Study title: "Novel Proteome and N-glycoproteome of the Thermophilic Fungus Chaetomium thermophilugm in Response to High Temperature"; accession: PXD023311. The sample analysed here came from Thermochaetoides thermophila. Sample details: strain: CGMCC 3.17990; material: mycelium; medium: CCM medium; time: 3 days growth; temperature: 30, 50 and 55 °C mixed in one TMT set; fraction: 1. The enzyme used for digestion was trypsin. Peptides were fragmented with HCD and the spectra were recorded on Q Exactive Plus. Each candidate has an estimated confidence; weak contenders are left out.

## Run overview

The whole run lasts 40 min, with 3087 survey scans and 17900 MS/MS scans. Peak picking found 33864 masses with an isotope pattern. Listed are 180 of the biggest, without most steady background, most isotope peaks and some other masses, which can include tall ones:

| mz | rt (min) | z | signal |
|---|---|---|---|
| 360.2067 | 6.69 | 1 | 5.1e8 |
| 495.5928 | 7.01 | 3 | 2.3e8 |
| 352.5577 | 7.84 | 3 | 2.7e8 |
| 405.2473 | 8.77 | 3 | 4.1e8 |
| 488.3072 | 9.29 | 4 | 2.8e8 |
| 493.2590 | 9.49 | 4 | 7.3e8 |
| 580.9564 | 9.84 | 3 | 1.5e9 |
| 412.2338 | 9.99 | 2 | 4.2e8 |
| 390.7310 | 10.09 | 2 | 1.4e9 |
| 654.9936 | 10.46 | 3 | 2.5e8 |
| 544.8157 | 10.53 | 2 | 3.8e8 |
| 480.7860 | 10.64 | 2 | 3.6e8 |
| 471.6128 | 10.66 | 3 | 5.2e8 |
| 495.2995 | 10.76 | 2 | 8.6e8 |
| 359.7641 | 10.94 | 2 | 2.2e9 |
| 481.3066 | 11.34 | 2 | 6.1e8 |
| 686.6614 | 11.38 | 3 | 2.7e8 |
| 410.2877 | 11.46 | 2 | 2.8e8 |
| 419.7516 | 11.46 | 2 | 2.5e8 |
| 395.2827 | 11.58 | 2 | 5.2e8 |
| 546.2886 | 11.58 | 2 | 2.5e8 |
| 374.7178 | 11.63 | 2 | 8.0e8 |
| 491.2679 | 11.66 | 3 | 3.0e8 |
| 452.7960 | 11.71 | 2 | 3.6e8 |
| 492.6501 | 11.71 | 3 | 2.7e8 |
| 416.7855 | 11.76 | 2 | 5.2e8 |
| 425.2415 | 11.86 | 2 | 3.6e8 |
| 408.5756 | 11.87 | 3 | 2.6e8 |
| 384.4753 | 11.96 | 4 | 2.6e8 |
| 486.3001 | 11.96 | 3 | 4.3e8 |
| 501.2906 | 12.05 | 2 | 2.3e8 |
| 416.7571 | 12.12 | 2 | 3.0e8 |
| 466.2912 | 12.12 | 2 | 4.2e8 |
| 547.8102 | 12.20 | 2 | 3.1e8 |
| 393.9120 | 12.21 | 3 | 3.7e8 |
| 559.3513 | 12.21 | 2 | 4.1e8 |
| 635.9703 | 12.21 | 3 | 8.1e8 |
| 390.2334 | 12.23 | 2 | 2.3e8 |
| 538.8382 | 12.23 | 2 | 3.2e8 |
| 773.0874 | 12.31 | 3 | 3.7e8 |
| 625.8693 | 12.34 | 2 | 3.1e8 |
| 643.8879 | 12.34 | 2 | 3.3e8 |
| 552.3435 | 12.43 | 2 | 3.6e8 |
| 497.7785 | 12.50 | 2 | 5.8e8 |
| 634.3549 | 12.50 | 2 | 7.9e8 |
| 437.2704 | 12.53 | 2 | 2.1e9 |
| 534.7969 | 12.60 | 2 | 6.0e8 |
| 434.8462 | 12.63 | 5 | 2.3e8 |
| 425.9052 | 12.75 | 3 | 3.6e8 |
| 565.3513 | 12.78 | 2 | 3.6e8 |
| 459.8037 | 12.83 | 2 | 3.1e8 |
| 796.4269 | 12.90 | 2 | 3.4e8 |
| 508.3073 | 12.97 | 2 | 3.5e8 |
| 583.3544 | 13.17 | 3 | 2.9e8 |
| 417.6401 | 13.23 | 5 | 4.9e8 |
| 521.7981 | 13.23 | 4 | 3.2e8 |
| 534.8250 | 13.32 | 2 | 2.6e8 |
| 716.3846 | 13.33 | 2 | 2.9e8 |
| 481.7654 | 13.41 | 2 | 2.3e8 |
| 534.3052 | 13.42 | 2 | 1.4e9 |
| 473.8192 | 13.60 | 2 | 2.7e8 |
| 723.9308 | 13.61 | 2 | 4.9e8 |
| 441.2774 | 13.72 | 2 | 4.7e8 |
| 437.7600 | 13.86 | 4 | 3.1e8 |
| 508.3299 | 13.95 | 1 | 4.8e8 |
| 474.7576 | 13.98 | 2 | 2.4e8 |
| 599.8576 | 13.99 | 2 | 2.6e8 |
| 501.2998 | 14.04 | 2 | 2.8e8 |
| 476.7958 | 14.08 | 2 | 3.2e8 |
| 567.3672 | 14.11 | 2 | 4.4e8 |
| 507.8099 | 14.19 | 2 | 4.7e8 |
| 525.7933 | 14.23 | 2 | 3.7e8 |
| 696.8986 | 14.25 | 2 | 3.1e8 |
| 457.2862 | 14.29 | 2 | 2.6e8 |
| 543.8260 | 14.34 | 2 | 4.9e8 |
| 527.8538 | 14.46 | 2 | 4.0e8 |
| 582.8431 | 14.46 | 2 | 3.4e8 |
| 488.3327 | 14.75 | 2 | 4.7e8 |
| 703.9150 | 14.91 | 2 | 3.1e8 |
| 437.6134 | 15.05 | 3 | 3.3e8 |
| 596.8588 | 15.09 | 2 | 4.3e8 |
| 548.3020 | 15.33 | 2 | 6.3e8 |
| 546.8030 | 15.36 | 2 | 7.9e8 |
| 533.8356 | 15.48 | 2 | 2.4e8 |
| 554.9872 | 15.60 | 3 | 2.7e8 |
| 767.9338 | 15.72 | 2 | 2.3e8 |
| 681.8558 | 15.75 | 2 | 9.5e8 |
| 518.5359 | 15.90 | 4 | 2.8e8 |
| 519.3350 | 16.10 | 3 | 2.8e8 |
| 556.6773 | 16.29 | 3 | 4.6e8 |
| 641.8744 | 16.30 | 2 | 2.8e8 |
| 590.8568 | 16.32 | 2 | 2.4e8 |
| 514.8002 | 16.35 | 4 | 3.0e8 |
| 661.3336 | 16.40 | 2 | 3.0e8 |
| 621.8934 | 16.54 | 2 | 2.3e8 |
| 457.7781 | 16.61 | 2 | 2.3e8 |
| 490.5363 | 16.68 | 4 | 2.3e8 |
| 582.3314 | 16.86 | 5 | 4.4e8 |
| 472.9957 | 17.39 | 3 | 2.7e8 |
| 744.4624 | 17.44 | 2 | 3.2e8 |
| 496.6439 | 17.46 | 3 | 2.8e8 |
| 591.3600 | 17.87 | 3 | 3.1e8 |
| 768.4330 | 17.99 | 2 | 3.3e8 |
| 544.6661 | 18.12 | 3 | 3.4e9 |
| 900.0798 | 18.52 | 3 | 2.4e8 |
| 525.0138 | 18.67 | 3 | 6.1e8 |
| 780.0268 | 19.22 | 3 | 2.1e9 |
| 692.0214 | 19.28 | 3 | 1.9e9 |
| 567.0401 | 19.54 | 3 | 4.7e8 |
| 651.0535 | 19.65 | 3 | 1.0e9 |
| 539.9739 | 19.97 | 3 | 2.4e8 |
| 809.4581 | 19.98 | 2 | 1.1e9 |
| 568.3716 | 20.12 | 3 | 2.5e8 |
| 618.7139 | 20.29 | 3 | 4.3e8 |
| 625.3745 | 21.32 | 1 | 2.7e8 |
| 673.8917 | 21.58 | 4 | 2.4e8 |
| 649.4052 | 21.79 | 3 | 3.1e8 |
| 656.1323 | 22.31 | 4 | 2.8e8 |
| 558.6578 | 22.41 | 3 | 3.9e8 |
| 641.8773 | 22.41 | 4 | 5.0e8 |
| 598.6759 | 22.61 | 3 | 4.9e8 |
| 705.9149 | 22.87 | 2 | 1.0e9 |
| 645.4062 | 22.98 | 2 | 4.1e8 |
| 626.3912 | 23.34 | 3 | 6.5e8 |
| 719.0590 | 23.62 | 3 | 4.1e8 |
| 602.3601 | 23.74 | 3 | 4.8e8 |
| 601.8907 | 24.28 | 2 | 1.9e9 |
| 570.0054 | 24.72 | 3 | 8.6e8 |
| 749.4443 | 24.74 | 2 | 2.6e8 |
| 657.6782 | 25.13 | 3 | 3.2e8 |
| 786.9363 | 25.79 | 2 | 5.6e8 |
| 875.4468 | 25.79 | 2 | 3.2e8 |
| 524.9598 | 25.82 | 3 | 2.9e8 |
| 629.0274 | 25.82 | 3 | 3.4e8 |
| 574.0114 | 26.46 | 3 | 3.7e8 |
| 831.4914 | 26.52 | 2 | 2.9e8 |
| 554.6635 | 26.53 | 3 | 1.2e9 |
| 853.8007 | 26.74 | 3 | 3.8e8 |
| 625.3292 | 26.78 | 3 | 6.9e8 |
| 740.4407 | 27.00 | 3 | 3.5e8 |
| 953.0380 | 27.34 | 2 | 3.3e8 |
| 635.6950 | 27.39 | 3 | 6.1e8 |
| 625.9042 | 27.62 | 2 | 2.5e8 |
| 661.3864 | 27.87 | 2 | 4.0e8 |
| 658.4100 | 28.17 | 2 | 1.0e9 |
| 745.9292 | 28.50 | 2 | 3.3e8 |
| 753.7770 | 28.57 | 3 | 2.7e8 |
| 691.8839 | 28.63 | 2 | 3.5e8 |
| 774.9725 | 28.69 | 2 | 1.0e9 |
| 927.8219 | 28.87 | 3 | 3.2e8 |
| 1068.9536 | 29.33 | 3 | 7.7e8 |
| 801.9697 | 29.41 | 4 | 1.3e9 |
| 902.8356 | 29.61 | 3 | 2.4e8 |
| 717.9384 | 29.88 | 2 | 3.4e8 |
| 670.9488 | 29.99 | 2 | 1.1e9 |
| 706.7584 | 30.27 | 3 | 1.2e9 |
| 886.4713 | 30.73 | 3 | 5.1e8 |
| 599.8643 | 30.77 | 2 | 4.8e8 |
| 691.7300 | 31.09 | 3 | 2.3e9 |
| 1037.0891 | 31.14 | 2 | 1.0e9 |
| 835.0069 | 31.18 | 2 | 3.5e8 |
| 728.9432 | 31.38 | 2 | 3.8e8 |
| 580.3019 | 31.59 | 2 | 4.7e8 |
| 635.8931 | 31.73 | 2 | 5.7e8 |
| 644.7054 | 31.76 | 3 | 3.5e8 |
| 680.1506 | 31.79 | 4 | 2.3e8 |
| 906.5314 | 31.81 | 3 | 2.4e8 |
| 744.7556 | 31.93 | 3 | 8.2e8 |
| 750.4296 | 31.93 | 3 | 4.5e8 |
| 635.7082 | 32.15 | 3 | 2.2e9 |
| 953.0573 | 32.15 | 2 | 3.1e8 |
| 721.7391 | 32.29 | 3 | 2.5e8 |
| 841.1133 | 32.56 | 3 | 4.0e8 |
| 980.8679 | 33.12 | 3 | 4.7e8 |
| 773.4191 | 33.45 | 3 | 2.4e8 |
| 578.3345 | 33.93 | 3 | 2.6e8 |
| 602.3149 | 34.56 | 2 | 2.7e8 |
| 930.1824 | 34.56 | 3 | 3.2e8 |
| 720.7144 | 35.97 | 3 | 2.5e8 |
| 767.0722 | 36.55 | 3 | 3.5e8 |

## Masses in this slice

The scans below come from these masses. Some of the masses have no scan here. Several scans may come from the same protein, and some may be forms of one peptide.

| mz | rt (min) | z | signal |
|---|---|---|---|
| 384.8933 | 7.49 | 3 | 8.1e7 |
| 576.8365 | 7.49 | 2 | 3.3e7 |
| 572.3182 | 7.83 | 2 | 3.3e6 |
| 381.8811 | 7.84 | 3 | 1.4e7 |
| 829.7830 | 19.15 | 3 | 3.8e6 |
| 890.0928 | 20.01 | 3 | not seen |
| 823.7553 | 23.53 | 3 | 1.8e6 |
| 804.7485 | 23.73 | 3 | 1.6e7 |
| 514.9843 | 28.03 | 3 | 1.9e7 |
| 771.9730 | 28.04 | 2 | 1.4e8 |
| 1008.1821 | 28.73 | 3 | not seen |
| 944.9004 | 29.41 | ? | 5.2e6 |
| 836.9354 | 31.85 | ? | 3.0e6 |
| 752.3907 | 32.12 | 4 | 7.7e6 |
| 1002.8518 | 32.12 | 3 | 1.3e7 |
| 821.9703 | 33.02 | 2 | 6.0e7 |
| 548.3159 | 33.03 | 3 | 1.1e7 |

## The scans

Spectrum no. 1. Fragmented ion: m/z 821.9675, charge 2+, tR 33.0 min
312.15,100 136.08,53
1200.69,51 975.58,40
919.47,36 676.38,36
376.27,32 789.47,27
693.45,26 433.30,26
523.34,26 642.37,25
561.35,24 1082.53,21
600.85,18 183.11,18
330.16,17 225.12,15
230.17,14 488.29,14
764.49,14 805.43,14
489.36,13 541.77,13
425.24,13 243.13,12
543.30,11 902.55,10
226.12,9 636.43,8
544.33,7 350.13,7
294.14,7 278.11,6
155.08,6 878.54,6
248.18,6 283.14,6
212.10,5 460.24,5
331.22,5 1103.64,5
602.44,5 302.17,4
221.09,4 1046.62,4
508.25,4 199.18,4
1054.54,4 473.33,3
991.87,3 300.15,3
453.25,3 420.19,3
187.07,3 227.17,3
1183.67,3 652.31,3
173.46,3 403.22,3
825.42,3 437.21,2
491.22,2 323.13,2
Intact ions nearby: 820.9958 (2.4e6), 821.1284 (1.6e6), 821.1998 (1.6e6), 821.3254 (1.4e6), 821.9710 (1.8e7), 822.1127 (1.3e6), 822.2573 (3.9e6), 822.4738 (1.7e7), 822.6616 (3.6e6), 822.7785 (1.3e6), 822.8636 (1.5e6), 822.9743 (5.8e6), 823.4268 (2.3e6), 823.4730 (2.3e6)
Labelled peaks: 376.27 (y1 +K[TMT6plex]); 523.34 (y2 +F); 636.43 (y3 +L); 693.45 (y4 +G); 764.49 (y5 +A); 975.58 (y7 +PN); 488.29 (y7(2+)); 1046.62 (y8 +A); 1103.64 (y9 +G); 1200.69 (y10 +P); 600.85 (y10(2+)); 243.13 (b2 +[Acetyl]-SL); 330.16 (b3 +S); 1183.67 (y10-NH3); 225.12 (b2-H2O); 312.15 (b3-H2O); 425.24 (b4-H2O); 302.17 (a3); 155.08 (internal-PG); 212.10 (internal-PN); 226.12 (internal-PGA); 283.14 (internal-APN); 437.21 (internal-PGAPN); 453.25 (internal-PNAGL); 508.25 (internal-PGAPNA); 230.17 (whole tag)
Peptide: [Acetyl]-SLSIPGAPNAGLFK[TMT6plex] [0.99]
From: T-complex protein 1 subunit theta-like protein (CTHT_0026160, G0S6B5, Chaetomium thermophilum)

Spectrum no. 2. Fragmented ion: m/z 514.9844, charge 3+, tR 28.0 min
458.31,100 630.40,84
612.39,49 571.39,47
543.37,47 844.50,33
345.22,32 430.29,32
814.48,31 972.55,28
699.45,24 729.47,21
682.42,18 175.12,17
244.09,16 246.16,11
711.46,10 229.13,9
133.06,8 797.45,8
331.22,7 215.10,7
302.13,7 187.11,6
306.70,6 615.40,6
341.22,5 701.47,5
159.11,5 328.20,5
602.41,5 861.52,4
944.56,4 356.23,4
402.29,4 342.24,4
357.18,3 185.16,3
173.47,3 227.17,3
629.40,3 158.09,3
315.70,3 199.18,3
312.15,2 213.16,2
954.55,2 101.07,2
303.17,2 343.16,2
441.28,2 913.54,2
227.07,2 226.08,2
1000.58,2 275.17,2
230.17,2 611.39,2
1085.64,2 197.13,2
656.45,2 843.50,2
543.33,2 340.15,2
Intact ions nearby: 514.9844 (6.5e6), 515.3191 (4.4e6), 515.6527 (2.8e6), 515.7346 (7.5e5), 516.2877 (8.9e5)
Labelled peaks: 175.12 (y1 +R); 246.16 (y2 +A); 345.22 (y3 +V); 458.31 (y4 +I); 571.39 (y5 +I); 699.45 (y6 +Q); 814.48 (y7 +D); 913.54 (y8 +V); 1000.58 (y9 +S); 331.22 (b1 +[TMT6plex]-T); 430.29 (b2 +V); 543.37 (b3 +L); 630.40 (b4 +S); 729.47 (b5 +V); 844.50 (b6 +D); 972.55 (b7 +Q); 1085.64 (b8 +I); 158.09 (y1-NH3); 229.13 (y2-NH3); 328.20 (y3-NH3); 441.28 (y4-NH3); 682.42 (y6-NH3); 797.45 (y7-NH3); 612.39 (b4-H2O); 711.46 (b5-H2O); 954.55 (b7-H2O); 402.29 (a2); 602.41 (a4); 701.47 (a5); 944.56 (a7); 159.11 (internal-SV-CO); 185.16 (internal-VL-CO); 187.11 (internal-SV); 199.18 (internal-II-CO); 213.16 (internal-VL); 215.10 (internal-VD); 227.17 (internal-II); 244.09 (internal-DQ); 302.13 (internal-SVD); 343.16 (internal-VDQ); 357.18 (internal-DQI); 101.07 (Imm-Q); 230.17 (whole tag)
Peptide: [TMT6plex]-TVLSVDQIIVAR [0.99]
From: T-complex protein 1 subunit theta-like protein (CTHT_0026160, G0S6B5, Chaetomium thermophilum)

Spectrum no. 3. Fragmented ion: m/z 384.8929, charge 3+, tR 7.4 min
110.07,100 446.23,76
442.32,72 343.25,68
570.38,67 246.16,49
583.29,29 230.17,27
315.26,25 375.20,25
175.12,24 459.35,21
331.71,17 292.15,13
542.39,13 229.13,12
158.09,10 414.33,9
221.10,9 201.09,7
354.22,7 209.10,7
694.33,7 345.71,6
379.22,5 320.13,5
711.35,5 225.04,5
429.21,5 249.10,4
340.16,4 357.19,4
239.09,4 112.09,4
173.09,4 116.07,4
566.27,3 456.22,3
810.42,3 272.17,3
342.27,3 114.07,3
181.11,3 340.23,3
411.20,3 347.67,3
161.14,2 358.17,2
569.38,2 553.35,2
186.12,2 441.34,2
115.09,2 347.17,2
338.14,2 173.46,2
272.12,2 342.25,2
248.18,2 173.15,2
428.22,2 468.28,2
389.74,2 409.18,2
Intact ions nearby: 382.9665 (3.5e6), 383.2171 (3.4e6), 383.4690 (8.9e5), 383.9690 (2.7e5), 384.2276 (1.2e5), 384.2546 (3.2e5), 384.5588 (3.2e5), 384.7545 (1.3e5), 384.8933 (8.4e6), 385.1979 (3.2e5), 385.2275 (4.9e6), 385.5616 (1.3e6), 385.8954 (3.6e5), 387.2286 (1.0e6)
Labelled peaks: 175.12 (y1 +R); 246.16 (y2 +A); 375.20 (y3 +E); 446.23 (y4 +A); 583.29 (y5 +H); 292.15 (y5(2+)); 711.35 (y6 +Q); 810.42 (y7 +V); 343.25 (b1 +[TMT6plex]-I); 442.32 (b2 +V); 570.38 (b3 +Q); 354.22 (b4(2+) +H); 389.74 (b5(2+) +A); 158.09 (y1-NH3); 229.13 (y2-NH3); 357.19 (y3-H2O); 358.17 (y3-NH3); 428.22 (y4-H2O); 429.21 (y4-NH3); 566.27 (y5-NH3); 694.33 (y6-NH3); 347.17 (y6-H2O(2+)); 347.67 (y6-NH3(2+)); 553.35 (b3-NH3); 345.71 (b4-NH3(2+)); 315.26 (a1); 414.33 (a2); 542.39 (a3); 379.22 (p-NH3(3+)); 173.09 (internal-AE-CO); 181.11 (internal-HA-CO); 201.09 (internal-AE); 209.10 (internal-HA); 272.12 (internal-AEA); 320.13 (internal-HAE-H2O); 338.14 (internal-HAE); 409.18 (internal-HAEA); 110.07 (Imm-H); 112.09 (Imm-R-NH3); 230.17 (whole tag)
Peptide: [TMT6plex]-IVQHAEAR [0.99]
From: L-lactate dehydrogenase (cytochrome) (CTHT_0032370, G0S561, Chaetomium thermophilum)

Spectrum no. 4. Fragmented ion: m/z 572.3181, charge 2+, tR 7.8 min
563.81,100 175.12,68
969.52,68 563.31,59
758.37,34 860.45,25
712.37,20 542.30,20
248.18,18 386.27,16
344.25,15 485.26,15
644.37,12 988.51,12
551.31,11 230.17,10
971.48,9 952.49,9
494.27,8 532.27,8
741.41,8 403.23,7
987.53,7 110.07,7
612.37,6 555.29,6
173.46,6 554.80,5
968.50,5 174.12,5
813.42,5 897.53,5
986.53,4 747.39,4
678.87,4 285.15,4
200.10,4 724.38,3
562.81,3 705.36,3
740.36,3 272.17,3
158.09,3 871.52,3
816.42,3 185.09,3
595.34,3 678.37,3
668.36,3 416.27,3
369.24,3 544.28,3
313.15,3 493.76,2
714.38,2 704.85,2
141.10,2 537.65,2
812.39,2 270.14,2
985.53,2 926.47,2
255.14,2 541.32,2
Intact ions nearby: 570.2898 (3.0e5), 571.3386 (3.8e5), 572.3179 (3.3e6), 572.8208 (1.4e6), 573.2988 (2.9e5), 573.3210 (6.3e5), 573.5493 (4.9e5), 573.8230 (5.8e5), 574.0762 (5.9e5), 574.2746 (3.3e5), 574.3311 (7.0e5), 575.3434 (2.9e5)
Labelled peaks: 175.12 (y1 +R); 403.23 (y3 +LD); 532.27 (y4 +E); 758.37 (y6 +PE); 386.27 (b1 +[TMT6plex]-R); 612.37 (b3 +PE); 741.41 (b4 +E); 969.52 (b6 +LD); 485.26 (b6(2+)); 158.09 (y1-NH3); 740.36 (y6-H2O); 595.34 (b3-NH3); 724.38 (b4-NH3); 952.49 (b6-NH3); 563.31 (p-H2O(2+)); 563.81 (p-NH3(2+)); 230.17 (whole tag)
Peptide: [TMT6plex]-RPEELDR [0.70]
From: Alpha,alpha-trehalose phosphate synthase subunit-like protein (CTHT_0055710, G0SC30, Chaetomium thermophilum), if the peptide is right

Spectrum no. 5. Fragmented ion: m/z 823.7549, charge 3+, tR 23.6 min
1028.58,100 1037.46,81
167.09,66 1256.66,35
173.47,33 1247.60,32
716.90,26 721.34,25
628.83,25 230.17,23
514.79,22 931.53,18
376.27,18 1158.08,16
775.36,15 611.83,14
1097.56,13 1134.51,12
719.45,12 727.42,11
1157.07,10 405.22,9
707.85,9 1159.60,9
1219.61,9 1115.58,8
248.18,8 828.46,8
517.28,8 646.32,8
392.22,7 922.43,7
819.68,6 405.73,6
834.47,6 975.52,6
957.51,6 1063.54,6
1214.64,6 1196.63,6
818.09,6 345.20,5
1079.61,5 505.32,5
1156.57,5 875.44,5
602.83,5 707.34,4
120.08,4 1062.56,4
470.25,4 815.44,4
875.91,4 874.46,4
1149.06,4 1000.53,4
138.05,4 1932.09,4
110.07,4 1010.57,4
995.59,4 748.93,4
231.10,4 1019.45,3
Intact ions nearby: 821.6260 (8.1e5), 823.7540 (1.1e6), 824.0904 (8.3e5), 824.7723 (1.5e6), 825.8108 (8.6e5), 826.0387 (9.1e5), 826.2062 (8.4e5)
Labelled peaks: 376.27 (y1 +K[TMT6plex]); 505.32 (y2 +E); 719.45 (y4 +TL); 834.47 (y5 +D); 931.53 (y6 +P); 1028.58 (y7 +P); 514.79 (y7(2+)); 611.83 (y8(2+) +H[Carbamidomethyl]); 716.90 (y10(2+) +PI); 345.20 (b1 +[TMT6plex]-D); 517.28 (b3 +AT); 646.32 (b4 +E); 775.36 (b5 +E); 922.43 (b6 +F); 1037.46 (b7 +D); 1134.51 (b8 +P); 1247.60 (b9 +I); 721.34 (b10(2+) +H[Carbamidomethyl]); 875.91 (b13(2+) +PPD); 1010.57 (y7-H2O); 602.83 (y8-H2O(2+)); 1019.45 (b7-H2O); 231.10 (internal-TE); 405.22 (internal-PIH[Carbamidomethyl]); 110.07 (Imm-H); 120.08 (Imm-F); 230.17 (whole tag)
Peptide: [TMT6plex]-DATEEFDPIH[Carbamidomethyl]PPDTLEK[TMT6plex] [0.90]
From: L-lactate dehydrogenase (cytochrome) (CTHT_0032370, G0S561, Chaetomium thermophilum)

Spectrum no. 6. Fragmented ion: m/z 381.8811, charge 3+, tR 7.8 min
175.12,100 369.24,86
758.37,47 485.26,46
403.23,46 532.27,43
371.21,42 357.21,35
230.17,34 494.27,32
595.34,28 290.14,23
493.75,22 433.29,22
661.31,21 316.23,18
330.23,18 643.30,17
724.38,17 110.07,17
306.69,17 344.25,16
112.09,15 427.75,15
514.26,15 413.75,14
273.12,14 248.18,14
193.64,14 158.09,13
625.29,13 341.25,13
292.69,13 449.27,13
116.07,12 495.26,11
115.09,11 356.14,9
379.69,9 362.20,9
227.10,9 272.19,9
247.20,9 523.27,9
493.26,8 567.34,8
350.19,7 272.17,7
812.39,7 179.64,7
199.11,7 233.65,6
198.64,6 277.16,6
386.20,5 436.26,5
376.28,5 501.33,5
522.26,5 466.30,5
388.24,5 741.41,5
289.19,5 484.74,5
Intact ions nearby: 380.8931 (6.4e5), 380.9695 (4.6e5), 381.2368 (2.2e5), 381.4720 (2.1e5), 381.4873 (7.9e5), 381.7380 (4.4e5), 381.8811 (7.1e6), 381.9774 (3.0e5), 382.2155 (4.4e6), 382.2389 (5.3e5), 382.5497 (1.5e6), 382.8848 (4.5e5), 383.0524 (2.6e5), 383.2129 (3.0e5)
Labelled peaks: 175.12 (y1 +R); 290.14 (y2 +D); 403.23 (y3 +L); 532.27 (y4 +E); 661.31 (y5 +E); 758.37 (y6 +P); 379.69 (y6(2+)); 193.64 (b1(2+) +[TMT6plex]-R); 306.69 (b3(2+) +PE); 741.41 (b4 +E); 371.21 (b4(2+)); 427.75 (b5(2+) +L); 485.26 (b6(2+) +D); 158.09 (y1-NH3); 273.12 (y2-NH3); 386.20 (y3-NH3); 514.26 (y4-H2O); 643.30 (y5-H2O); 466.30 (b2-NH3); 233.65 (b2-NH3(2+)); 595.34 (b3-NH3); 724.38 (b4-NH3); 362.20 (b4-H2O(2+)); 199.11 (internal-PE-CO); 227.10 (internal-PE); 356.14 (internal-PEE); 112.09 (Imm-R-NH3); 230.17 (whole tag)
Peptide: [TMT6plex]-RPEELDR [0.99]
From: Alpha,alpha-trehalose phosphate synthase subunit-like protein (CTHT_0055710, G0SC30, Chaetomium thermophilum)

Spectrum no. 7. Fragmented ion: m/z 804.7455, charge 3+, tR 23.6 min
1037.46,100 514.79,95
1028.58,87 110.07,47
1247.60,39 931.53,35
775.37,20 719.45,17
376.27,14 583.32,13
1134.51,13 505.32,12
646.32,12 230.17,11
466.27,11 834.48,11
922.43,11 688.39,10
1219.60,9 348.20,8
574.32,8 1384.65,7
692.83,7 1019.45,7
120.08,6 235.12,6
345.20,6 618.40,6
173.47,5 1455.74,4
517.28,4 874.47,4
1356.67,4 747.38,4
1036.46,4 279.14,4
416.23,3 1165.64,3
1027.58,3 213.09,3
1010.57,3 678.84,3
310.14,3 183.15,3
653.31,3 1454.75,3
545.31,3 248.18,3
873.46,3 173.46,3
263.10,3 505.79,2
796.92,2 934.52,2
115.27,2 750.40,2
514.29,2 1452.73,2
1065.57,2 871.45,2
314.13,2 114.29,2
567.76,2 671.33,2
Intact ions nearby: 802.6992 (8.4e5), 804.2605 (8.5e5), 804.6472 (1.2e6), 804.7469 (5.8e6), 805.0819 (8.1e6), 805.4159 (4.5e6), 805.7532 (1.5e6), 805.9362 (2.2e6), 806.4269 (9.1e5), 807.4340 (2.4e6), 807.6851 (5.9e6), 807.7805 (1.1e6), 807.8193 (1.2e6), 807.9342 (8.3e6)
Relative to scan 5, this peptide measures about 57.03 Da lighter. Recurring here: that scan's b9, y1, y2, y4, y5, y6, y7 and y7(2+). Moved by the same mass, divided by the ion's charge: scan 5's b10(2+) to 692.83, y8(2+) to 583.32, y10(2+) to 688.39.
Labelled peaks: 376.27 (y1 +K[TMT6plex]); 505.32 (y2 +E); 618.40 (y3 +L); 719.45 (y4 +T); 834.48 (y5 +D); 931.53 (y6 +P); 466.27 (y6(2+)); 1028.58 (y7 +P); 514.79 (y7(2+)); 1165.64 (y8 +H); 583.32 (y8(2+)); 688.39 (y10(2+) +PI); 345.20 (b1 +[TMT6plex]-D); 416.23 (b2 +A); 517.28 (b3 +T); 646.32 (b4 +E); 775.37 (b5 +E); 922.43 (b6 +F); 1037.46 (b7 +D); 1134.51 (b8 +P); 1247.60 (b9 +I); 1384.65 (b10 +H); 692.83 (b10(2+)); 1010.57 (y7-H2O); 505.79 (y7-H2O(2+)); 574.32 (y8-H2O(2+)); 1019.45 (b7-H2O); 1219.60 (a9); 1356.67 (a10); 213.09 (internal-DP); 235.12 (internal-HP); 263.10 (internal-FD); 310.14 (internal-PPD); 314.13 (internal-PDT); 348.20 (internal-PIH); 653.31 (internal-PPDTLE); 110.07 (Imm-H); 120.08 (Imm-F); 230.17 (whole tag)
Peptide: [TMT6plex]-DATEEFDPIHPPDTLEK[TMT6plex] [0.99]
From: L-lactate dehydrogenase (cytochrome) (CTHT_0032370, G0S561, Chaetomium thermophilum)

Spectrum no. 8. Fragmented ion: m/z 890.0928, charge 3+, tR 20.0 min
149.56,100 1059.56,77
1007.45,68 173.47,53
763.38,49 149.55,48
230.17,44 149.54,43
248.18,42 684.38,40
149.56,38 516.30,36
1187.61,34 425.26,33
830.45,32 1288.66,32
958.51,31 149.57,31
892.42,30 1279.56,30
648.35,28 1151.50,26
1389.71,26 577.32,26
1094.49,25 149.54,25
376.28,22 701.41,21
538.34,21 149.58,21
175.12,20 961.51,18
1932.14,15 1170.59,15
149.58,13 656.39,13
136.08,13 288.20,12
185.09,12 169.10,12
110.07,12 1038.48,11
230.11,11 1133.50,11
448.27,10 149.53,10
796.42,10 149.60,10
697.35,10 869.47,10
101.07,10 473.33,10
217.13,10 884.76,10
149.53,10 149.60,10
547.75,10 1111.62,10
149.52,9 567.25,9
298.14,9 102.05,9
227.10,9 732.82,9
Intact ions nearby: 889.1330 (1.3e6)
Labelled peaks: 175.12 (y1 +R); 288.20 (y2 +I); 425.26 (y3 +H); 538.34 (y4 +I); 701.41 (y5 +Y); 830.45 (y6 +E); 958.51 (y7 +Q); 1059.56 (y8 +T); 1187.61 (y9 +Q); 1288.66 (y10 +T); 1389.71 (y11 +T); 448.27 (b2 +[TMT6plex]-FA); 577.32 (b3 +E); 648.35 (b4 +A); 763.38 (b5 +D); 892.42 (b6 +E); 1007.45 (b7 +D); 1094.49 (b8 +S); 1151.50 (b9 +G); 1279.56 (b10 +Q); 684.38 (y5-NH3); 1170.59 (y9-NH3); 230.11 (internal-QT); 101.07 (Imm-Q); 102.05 (Imm-E); 110.07 (Imm-H); 136.08 (Imm-Y); 230.17 (whole tag)
Peptide: [TMT6plex]-FAEADEDSGQTTQTQEYIHIR [0.99]
From: SUI1 domain-containing protein (CTHT_0011990, G0S115, Chaetomium thermophilum)

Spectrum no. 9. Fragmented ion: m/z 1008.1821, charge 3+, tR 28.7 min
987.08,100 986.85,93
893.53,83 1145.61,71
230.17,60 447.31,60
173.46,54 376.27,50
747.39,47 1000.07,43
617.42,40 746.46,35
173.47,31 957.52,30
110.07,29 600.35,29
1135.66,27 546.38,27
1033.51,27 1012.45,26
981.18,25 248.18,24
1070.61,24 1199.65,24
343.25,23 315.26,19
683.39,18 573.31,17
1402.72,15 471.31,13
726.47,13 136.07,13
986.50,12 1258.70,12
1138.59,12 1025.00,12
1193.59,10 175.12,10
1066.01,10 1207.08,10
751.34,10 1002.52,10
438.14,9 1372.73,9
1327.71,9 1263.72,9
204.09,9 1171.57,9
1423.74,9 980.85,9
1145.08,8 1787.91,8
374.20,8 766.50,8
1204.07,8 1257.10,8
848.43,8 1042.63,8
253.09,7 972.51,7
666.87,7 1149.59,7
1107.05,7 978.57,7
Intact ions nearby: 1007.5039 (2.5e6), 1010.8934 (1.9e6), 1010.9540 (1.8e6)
Labelled peaks: 376.27 (y1 +K[TMT6plex]); 447.31 (y2 +A); 546.38 (y3 +V); 617.42 (y4 +A); 746.46 (y5 +E); 893.53 (y6 +F); 1145.61 (y8 +HD); 573.31 (y8(2+)); 1258.70 (y9 +L); 1372.73 (y10 +N); 848.43 (y12(2+) +C[Carbamidomethyl]Y); 1033.51 (y15(2+) +LEQ); 1138.59 (y17(2+) +PL); 343.25 (b1 +[TMT6plex]-I); 471.31 (b2 +Q); 600.35 (b3 +E); 747.39 (b4 +M[Oxidation]); 957.52 (b6 +PL); 1070.61 (b7 +L); 1199.65 (b8 +E); 1327.71 (b9 +Q); 1025.00 (y15-NH3(2+)); 683.39 (b4-CH4SO); 1263.72 (b9-CH4SO); 1423.74 (b10-CH4SO); 315.26 (a1); 986.85 (p-CH4SO(3+)); 1002.52 (p-NH3(3+)); 253.09 (internal-HD); 438.14 (internal-C[Carbamidomethyl]YN); 110.07 (Imm-H); 136.07 (Imm-Y); 230.17 (whole tag)
Peptide: [TMT6plex]-IQEM[Oxidation]PLLEQC[Carbamidomethyl]YNLHDFEAVAK[TMT6plex] [0.99]
From: L-lactate dehydrogenase (cytochrome) (CTHT_0032370, G0S561, Chaetomium thermophilum)

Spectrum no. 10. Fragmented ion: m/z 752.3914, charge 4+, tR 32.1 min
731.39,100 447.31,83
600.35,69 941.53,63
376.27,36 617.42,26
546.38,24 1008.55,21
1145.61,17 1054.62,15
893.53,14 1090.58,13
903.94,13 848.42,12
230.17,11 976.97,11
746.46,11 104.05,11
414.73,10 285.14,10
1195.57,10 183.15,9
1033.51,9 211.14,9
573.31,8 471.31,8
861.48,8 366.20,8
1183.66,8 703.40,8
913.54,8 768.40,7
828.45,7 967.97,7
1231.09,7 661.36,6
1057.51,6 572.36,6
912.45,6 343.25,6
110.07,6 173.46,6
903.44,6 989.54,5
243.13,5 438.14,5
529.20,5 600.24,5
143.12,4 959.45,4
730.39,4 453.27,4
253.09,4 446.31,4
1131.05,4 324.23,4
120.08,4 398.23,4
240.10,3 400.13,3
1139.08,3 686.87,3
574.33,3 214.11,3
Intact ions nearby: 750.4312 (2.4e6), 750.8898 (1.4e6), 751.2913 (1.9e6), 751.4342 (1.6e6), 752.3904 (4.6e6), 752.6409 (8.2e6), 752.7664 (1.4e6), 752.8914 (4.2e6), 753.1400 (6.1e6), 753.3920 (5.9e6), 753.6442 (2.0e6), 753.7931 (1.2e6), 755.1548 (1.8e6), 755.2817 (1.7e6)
Compared with scan 9, the neutral mass is about 15.99 Da lighter. Shared peaks include scan 9's y3, y4, y5, y6, y8, y8(2+), y12(2+) and y15(2+). Shifted by that mass: that scan's b4 to 731.39, b6 to 941.53, b7 to 1054.62, b8 to 1183.66.
Labelled peaks: 376.27 (y1 +K[TMT6plex]); 447.31 (y2 +A); 546.38 (y3 +V); 617.42 (y4 +A); 746.46 (y5 +E); 893.53 (y6 +F); 1008.55 (y7 +D); 1145.61 (y8 +H); 573.31 (y8(2+)); 686.87 (y10(2+) +NL); 768.40 (y11(2+) +Y); 848.42 (y12(2+) +C[Carbamidomethyl]); 912.45 (y13(2+) +Q); 976.97 (y14(2+) +E); 1033.51 (y15(2+) +L); 343.25 (b1 +[TMT6plex]-I); 471.31 (b2 +Q); 600.35 (b3 +E); 731.39 (b4 +M); 828.45 (b5 +P); 941.53 (b6 +L); 1054.62 (b7 +L); 1183.66 (b8 +E); 1057.51 (b15(2+)); 1131.05 (b16(2+) +F); 1195.57 (b17(2+) +E); 1231.09 (b18(2+) +A); 903.44 (y13-H2O(2+)); 903.94 (y13-NH3(2+)); 967.97 (y14-H2O(2+)); 572.36 (a3); 703.40 (a4); 913.54 (a6); 183.15 (internal-PL-CO); 211.14 (internal-PL); 243.13 (internal-LE); 253.09 (internal-HD); 324.23 (internal-PLL); 438.14 (internal-C[Carbamidomethyl]YN); 453.27 (internal-PLLE); 529.20 (internal-HDFE); 104.05 (Imm-M); 110.07 (Imm-H); 120.08 (Imm-F); 230.17 (whole tag)
Peptide: [TMT6plex]-IQEMPLLEQC[Carbamidomethyl]YNLHDFEAVAK[TMT6plex] [0.99]
From: L-lactate dehydrogenase (cytochrome) (CTHT_0032370, G0S561, Chaetomium thermophilum)

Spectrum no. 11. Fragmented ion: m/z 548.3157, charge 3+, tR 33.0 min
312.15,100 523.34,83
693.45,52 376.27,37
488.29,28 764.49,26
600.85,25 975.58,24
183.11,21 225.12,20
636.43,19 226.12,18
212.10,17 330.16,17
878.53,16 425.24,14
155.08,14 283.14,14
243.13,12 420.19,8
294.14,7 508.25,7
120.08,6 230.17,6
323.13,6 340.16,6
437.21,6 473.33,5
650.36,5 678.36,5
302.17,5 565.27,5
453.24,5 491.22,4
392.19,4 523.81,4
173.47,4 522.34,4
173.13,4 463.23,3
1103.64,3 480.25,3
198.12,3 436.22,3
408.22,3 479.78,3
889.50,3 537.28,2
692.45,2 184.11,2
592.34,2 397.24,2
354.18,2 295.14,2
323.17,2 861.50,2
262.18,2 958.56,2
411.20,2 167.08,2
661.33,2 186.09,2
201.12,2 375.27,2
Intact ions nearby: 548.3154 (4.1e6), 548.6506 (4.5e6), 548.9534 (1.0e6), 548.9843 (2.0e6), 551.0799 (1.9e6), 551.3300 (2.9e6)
Same neutral mass as scan 1, at another charge and at about the same time. Recurring here: scan 1's y2, y3, y4, y5, y7, y7(2+), y9 and y10(2+).
Labelled peaks: 376.27 (y1 +K[TMT6plex]); 523.34 (y2 +F); 262.18 (y2(2+)); 636.43 (y3 +L); 693.45 (y4 +G); 764.49 (y5 +A); 878.53 (y6 +N); 975.58 (y7 +P); 488.29 (y7(2+)); 523.81 (y8(2+) +A); 1103.64 (y9 +G); 600.85 (y10(2+) +P); 243.13 (b2 +[Acetyl]-SL); 330.16 (b3 +S); 861.50 (y6-NH3); 958.56 (y7-NH3); 479.78 (y7-NH3(2+)); 592.34 (y10-NH3(2+)); 225.12 (b2-H2O); 312.15 (b3-H2O); 425.24 (b4-H2O); 302.17 (a3); 155.08 (internal-PG); 173.13 (internal-LS-CO); 183.11 (internal-LS-H2O); 184.11 (internal-PN-CO); 186.09 (internal-NA); 201.12 (internal-LS); 212.10 (internal-PN); 226.12 (internal-PGA); 283.14 (internal-APN); 323.17 (internal-PGAP); 340.16 (internal-GAPN); 354.18 (internal-APNA); 437.21 (internal-PGAPN); 453.24 (internal-PNAGL); 508.25 (internal-PGAPNA); 120.08 (Imm-F); 230.17 (whole tag)
Peptide: [Acetyl]-SLSIPGAPNAGLFK[TMT6plex] [0.99]
From: T-complex protein 1 subunit theta-like protein (CTHT_0026160, G0S6B5, Chaetomium thermophilum)

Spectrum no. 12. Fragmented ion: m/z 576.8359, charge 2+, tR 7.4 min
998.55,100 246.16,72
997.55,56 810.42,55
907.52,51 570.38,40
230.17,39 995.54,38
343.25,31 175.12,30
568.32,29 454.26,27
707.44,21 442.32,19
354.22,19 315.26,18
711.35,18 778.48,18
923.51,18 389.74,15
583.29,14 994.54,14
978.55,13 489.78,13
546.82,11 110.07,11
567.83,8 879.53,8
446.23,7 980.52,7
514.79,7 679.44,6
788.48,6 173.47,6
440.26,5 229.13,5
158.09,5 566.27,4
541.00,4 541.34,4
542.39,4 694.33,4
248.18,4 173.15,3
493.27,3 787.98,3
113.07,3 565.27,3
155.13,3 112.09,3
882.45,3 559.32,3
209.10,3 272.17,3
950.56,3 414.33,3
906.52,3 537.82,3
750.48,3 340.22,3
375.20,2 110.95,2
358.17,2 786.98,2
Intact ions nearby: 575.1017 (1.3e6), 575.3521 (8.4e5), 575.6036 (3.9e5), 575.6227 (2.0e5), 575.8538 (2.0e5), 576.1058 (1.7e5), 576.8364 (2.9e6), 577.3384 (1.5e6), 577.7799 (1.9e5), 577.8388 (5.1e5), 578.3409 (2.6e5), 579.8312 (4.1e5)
The same neutral mass as scan 3, at another charge and at about the same time. The peaks in common include that scan's b5(2+), y1, y2, y3, y4, y5, y6 and y7.
Labelled peaks: 175.12 (y1 +R); 246.16 (y2 +A); 375.20 (y3 +E); 446.23 (y4 +A); 583.29 (y5 +H); 711.35 (y6 +Q); 810.42 (y7 +V); 343.25 (b1 +[TMT6plex]-I); 442.32 (b2 +V); 570.38 (b3 +Q); 707.44 (b4 +H); 354.22 (b4(2+)); 778.48 (b5 +A); 389.74 (b5(2+)); 907.52 (b6 +E); 454.26 (b6(2+)); 978.55 (b7 +A); 489.78 (b7(2+)); 158.09 (y1-NH3); 229.13 (y2-NH3); 358.17 (y3-NH3); 566.27 (y5-NH3); 694.33 (y6-NH3); 315.26 (a1); 414.33 (a2); 542.39 (a3); 679.44 (a4); 750.48 (a5); 879.53 (a6); 950.56 (a7); 567.83 (p-H2O(2+)); 568.32 (p-NH3(2+)); 209.10 (internal-HA); 110.07 (Imm-H); 112.09 (Imm-R-NH3); 230.17 (whole tag)
Peptide: [TMT6plex]-IVQHAEAR [0.99]
From: L-lactate dehydrogenase (cytochrome) (CTHT_0032370, G0S561, Chaetomium thermophilum)

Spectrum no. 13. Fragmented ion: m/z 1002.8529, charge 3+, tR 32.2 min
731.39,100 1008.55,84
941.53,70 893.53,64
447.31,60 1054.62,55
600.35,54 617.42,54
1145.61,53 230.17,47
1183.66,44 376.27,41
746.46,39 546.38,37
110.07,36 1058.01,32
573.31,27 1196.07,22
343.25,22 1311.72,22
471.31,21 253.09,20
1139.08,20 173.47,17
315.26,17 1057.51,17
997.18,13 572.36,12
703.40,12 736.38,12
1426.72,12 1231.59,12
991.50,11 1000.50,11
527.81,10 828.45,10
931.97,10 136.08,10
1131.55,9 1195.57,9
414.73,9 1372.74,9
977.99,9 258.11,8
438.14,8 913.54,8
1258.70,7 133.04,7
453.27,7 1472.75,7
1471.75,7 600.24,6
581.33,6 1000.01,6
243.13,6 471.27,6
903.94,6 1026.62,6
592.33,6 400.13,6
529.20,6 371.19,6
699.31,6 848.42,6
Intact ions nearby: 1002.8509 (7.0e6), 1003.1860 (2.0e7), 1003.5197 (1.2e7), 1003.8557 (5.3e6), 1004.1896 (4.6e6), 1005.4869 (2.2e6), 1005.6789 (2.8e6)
The same neutral mass as scan 10, in a different charge state and at about the same time. The peaks in common include that scan's y3, y4, y5, y6, y7, y8, y8(2+) and y12(2+).
Labelled peaks: 376.27 (y1 +K[TMT6plex]); 447.31 (y2 +A); 546.38 (y3 +V); 617.42 (y4 +A); 746.46 (y5 +E); 893.53 (y6 +F); 1008.55 (y7 +D); 1145.61 (y8 +H); 573.31 (y8(2+)); 1258.70 (y9 +L); 1372.74 (y10 +N); 848.42 (y12(2+) +C[Carbamidomethyl]Y); 343.25 (b1 +[TMT6plex]-I); 471.31 (b2 +Q); 600.35 (b3 +E); 731.39 (b4 +M); 828.45 (b5 +P); 941.53 (b6 +L); 1054.62 (b7 +L); 1183.66 (b8 +E); 1311.72 (b9 +Q); 1471.75 (b10 +C[Carbamidomethyl]); 1000.01 (b14(2+)); 1057.51 (b15(2+) +D); 1195.57 (b17(2+) +FE); 903.94 (y13-NH3(2+)); 315.26 (a1); 572.36 (a3); 703.40 (a4); 913.54 (a6); 1026.62 (a7); 997.18 (p-NH3(3+)); 243.13 (internal-LE); 253.09 (internal-HD); 258.11 (internal-QE); 371.19 (internal-LEQ); 438.14 (internal-C[Carbamidomethyl]YN); 453.27 (internal-PLLE); 529.20 (internal-HDFE); 581.33 (internal-PLLEQ); 110.07 (Imm-H); 133.04 (Imm-C(cam)); 136.08 (Imm-Y); 230.17 (whole tag); 1000.50 (b14(2+) iso1); 1058.01 (b15(2+) iso1); 1196.07 (b17(2+) iso1); 1472.75 (b10 iso1)
Peptide: [TMT6plex]-IQEMPLLEQC[Carbamidomethyl]YNLHDFEAVAK[TMT6plex] [0.99]
From: L-lactate dehydrogenase (cytochrome) (CTHT_0032370, G0S561, Chaetomium thermophilum)

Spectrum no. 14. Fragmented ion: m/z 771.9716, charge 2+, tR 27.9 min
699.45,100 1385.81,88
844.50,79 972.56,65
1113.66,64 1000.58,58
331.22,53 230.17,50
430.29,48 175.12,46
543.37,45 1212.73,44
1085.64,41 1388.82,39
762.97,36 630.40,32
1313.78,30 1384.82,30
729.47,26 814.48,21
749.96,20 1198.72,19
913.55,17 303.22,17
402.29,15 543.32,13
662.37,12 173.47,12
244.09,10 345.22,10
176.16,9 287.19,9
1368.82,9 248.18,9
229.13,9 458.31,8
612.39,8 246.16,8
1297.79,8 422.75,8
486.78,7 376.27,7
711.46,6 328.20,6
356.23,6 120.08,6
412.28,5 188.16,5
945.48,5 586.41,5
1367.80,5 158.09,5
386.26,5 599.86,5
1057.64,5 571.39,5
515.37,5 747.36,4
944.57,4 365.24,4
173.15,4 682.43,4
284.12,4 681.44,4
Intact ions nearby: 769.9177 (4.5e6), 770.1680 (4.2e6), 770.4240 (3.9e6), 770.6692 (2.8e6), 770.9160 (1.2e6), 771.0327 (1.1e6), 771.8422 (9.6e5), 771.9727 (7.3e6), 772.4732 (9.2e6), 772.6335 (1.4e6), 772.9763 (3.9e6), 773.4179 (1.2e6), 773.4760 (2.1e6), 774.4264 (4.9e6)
The same neutral mass as scan 2, in a different charge state and at about the same time. Recurring here: scan 2's y2, y3, y4, y5, y6, y7, y8 and y9.
Labelled peaks: 175.12 (y1 +R); 246.16 (y2 +A); 345.22 (y3 +V); 458.31 (y4 +I); 571.39 (y5 +I); 699.45 (y6 +Q); 814.48 (y7 +D); 913.55 (y8 +V); 1000.58 (y9 +S); 1113.66 (y10 +L); 1212.73 (y11 +V); 331.22 (b1 +[TMT6plex]-T); 430.29 (b2 +V); 543.37 (b3 +L); 630.40 (b4 +S); 729.47 (b5 +V); 844.50 (b6 +D); 972.56 (b7 +Q); 1085.64 (b8 +I); 1198.72 (b9 +I); 1297.79 (b10 +V); 1368.82 (b11 +A); 158.09 (y1-NH3); 229.13 (y2-NH3); 328.20 (y3-NH3); 682.43 (y6-NH3); 412.28 (b2-H2O); 612.39 (b4-H2O); 711.46 (b5-H2O); 303.22 (a1); 402.29 (a2); 515.37 (a3); 1057.64 (a8); 762.97 (p-H2O(2+)); 244.09 (internal-DQ); 230.17 (whole tag)
Peptide: [TMT6plex]-TVLSVDQIIVAR [0.99]
From: T-complex protein 1 subunit theta-like protein (CTHT_0026160, G0S6B5, Chaetomium thermophilum)

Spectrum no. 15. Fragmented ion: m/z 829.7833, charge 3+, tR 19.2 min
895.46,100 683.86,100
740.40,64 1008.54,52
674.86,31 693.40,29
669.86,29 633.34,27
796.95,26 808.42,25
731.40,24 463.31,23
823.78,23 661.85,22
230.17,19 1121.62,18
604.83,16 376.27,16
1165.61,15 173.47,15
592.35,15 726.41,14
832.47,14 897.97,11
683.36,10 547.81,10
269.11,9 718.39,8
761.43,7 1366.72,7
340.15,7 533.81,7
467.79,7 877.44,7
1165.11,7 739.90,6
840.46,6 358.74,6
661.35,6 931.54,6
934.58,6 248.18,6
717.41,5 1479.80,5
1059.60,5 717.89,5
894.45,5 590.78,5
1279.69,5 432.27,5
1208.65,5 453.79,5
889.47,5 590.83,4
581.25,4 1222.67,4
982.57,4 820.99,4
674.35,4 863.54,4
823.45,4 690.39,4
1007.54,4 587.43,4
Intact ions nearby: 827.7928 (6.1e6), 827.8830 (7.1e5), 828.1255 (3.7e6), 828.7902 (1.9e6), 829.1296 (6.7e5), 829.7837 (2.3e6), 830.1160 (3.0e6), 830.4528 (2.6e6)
Labelled peaks: 376.27 (y1 +K[TMT6plex]); 463.31 (y2 +S); 592.35 (y3 +E); 693.40 (y4 +T); 808.42 (y5 +D); 895.46 (y6 +S); 1008.54 (y7 +I); 1121.62 (y8 +I); 1222.67 (y9 +T); 1279.69 (y10 +G); 587.43 (b1 +[TMT6plex]-K[TMT6plex]); 358.74 (b2(2+) +E); 863.54 (b3 +F); 432.27 (b3(2+)); 934.58 (b4 +A); 467.79 (b4(2+)); 547.81 (b5(2+) +C[Carbamidomethyl]); 1208.65 (b6 +N); 604.83 (b6(2+)); 633.34 (b7(2+) +G); 1366.72 (b8 +T); 683.86 (b8(2+)); 1479.80 (b9 +I); 740.40 (b9(2+)); 796.95 (b10(2+) +I); 840.46 (b11(2+) +S); 897.97 (b12(2+) +D); 877.44 (y6-H2O); 674.86 (b8-H2O(2+)); 731.40 (b9-H2O(2+)); 889.47 (b12-NH3(2+)); 823.78 (p-H2O(3+)); 230.17 (whole tag)
Peptide: [TMT6plex]-K[TMT6plex]EFAC[Carbamidomethyl]NGTIISDTESK[TMT6plex] [0.99]
From: SUI1 domain-containing protein (CTHT_0011990, G0S115, Chaetomium thermophilum)

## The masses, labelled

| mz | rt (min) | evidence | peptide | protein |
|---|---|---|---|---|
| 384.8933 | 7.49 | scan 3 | [TMT6plex]-IVQHAEAR | L-lactate dehydrogenase (cytochrome) (G0S561) |
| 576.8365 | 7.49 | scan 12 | [TMT6plex]-IVQHAEAR | L-lactate dehydrogenase (cytochrome) (G0S561) |
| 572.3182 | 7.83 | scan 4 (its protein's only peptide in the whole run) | [TMT6plex]-RPEELDR (uncertain) | Alpha,alpha-trehalose phosphate synthase subunit-like protein (G0SC30), if the peptide is right (rests on one peptide) |
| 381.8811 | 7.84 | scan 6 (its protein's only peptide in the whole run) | [TMT6plex]-RPEELDR | Alpha,alpha-trehalose phosphate synthase subunit-like protein (G0SC30) (rests on one peptide) |
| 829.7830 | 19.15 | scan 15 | [TMT6plex]-K[TMT6plex]EFAC[Carbamidomethyl]NGTIISDTESK[TMT6plex] | SUI1 domain-containing protein (G0S115) |
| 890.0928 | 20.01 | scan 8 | [TMT6plex]-FAEADEDSGQTTQTQEYIHIR | SUI1 domain-containing protein (G0S115) |
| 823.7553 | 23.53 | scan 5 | [TMT6plex]-DATEEFDPIH[Carbamidomethyl]PPDTLEK[TMT6plex] | L-lactate dehydrogenase (cytochrome) (G0S561) |
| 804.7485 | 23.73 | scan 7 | [TMT6plex]-DATEEFDPIHPPDTLEK[TMT6plex] | L-lactate dehydrogenase (cytochrome) (G0S561) |
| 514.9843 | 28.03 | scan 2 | [TMT6plex]-TVLSVDQIIVAR | T-complex protein 1 subunit theta-like protein (G0S6B5) |
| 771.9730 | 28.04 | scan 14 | [TMT6plex]-TVLSVDQIIVAR | T-complex protein 1 subunit theta-like protein (G0S6B5) |
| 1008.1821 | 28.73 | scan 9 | [TMT6plex]-IQEM[Oxidation]PLLEQC[Carbamidomethyl]YNLHDFEAVAK[TMT6plex] | L-lactate dehydrogenase (cytochrome) (G0S561) |
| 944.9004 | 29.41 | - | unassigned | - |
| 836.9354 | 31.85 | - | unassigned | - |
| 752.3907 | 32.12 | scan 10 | [TMT6plex]-IQEMPLLEQC[Carbamidomethyl]YNLHDFEAVAK[TMT6plex] | L-lactate dehydrogenase (cytochrome) (G0S561) |
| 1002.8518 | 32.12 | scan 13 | [TMT6plex]-IQEMPLLEQC[Carbamidomethyl]YNLHDFEAVAK[TMT6plex] | L-lactate dehydrogenase (cytochrome) (G0S561) |
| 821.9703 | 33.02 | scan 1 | [Acetyl]-SLSIPGAPNAGLFK[TMT6plex] | T-complex protein 1 subunit theta-like protein (G0S6B5) |
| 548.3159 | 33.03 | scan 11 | [Acetyl]-SLSIPGAPNAGLFK[TMT6plex] | T-complex protein 1 subunit theta-like protein (G0S6B5) |

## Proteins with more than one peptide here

- Scans 1, 2, 11 and 14: 2 peptides of T-complex protein 1 subunit theta-like protein (CTHT_0026160, G0S6B5, Chaetomium thermophilum). These scans cover residues 2-15 and 519-530 of its 547 residues.
- Scans 3, 5, 7, 9, 10, 12 and 13: 3 peptides of L-lactate dehydrogenase (cytochrome) (CTHT_0032370, G0S561, Chaetomium thermophilum). These scans cover residues 50-66, 100-120 and 248-255 of its 498 residues.
- Scans 8 and 15: 2 peptides of SUI1 domain-containing protein (CTHT_0011990, G0S115, Chaetomium thermophilum). These scans cover residues 16-36 and 67-82 of its 121 residues.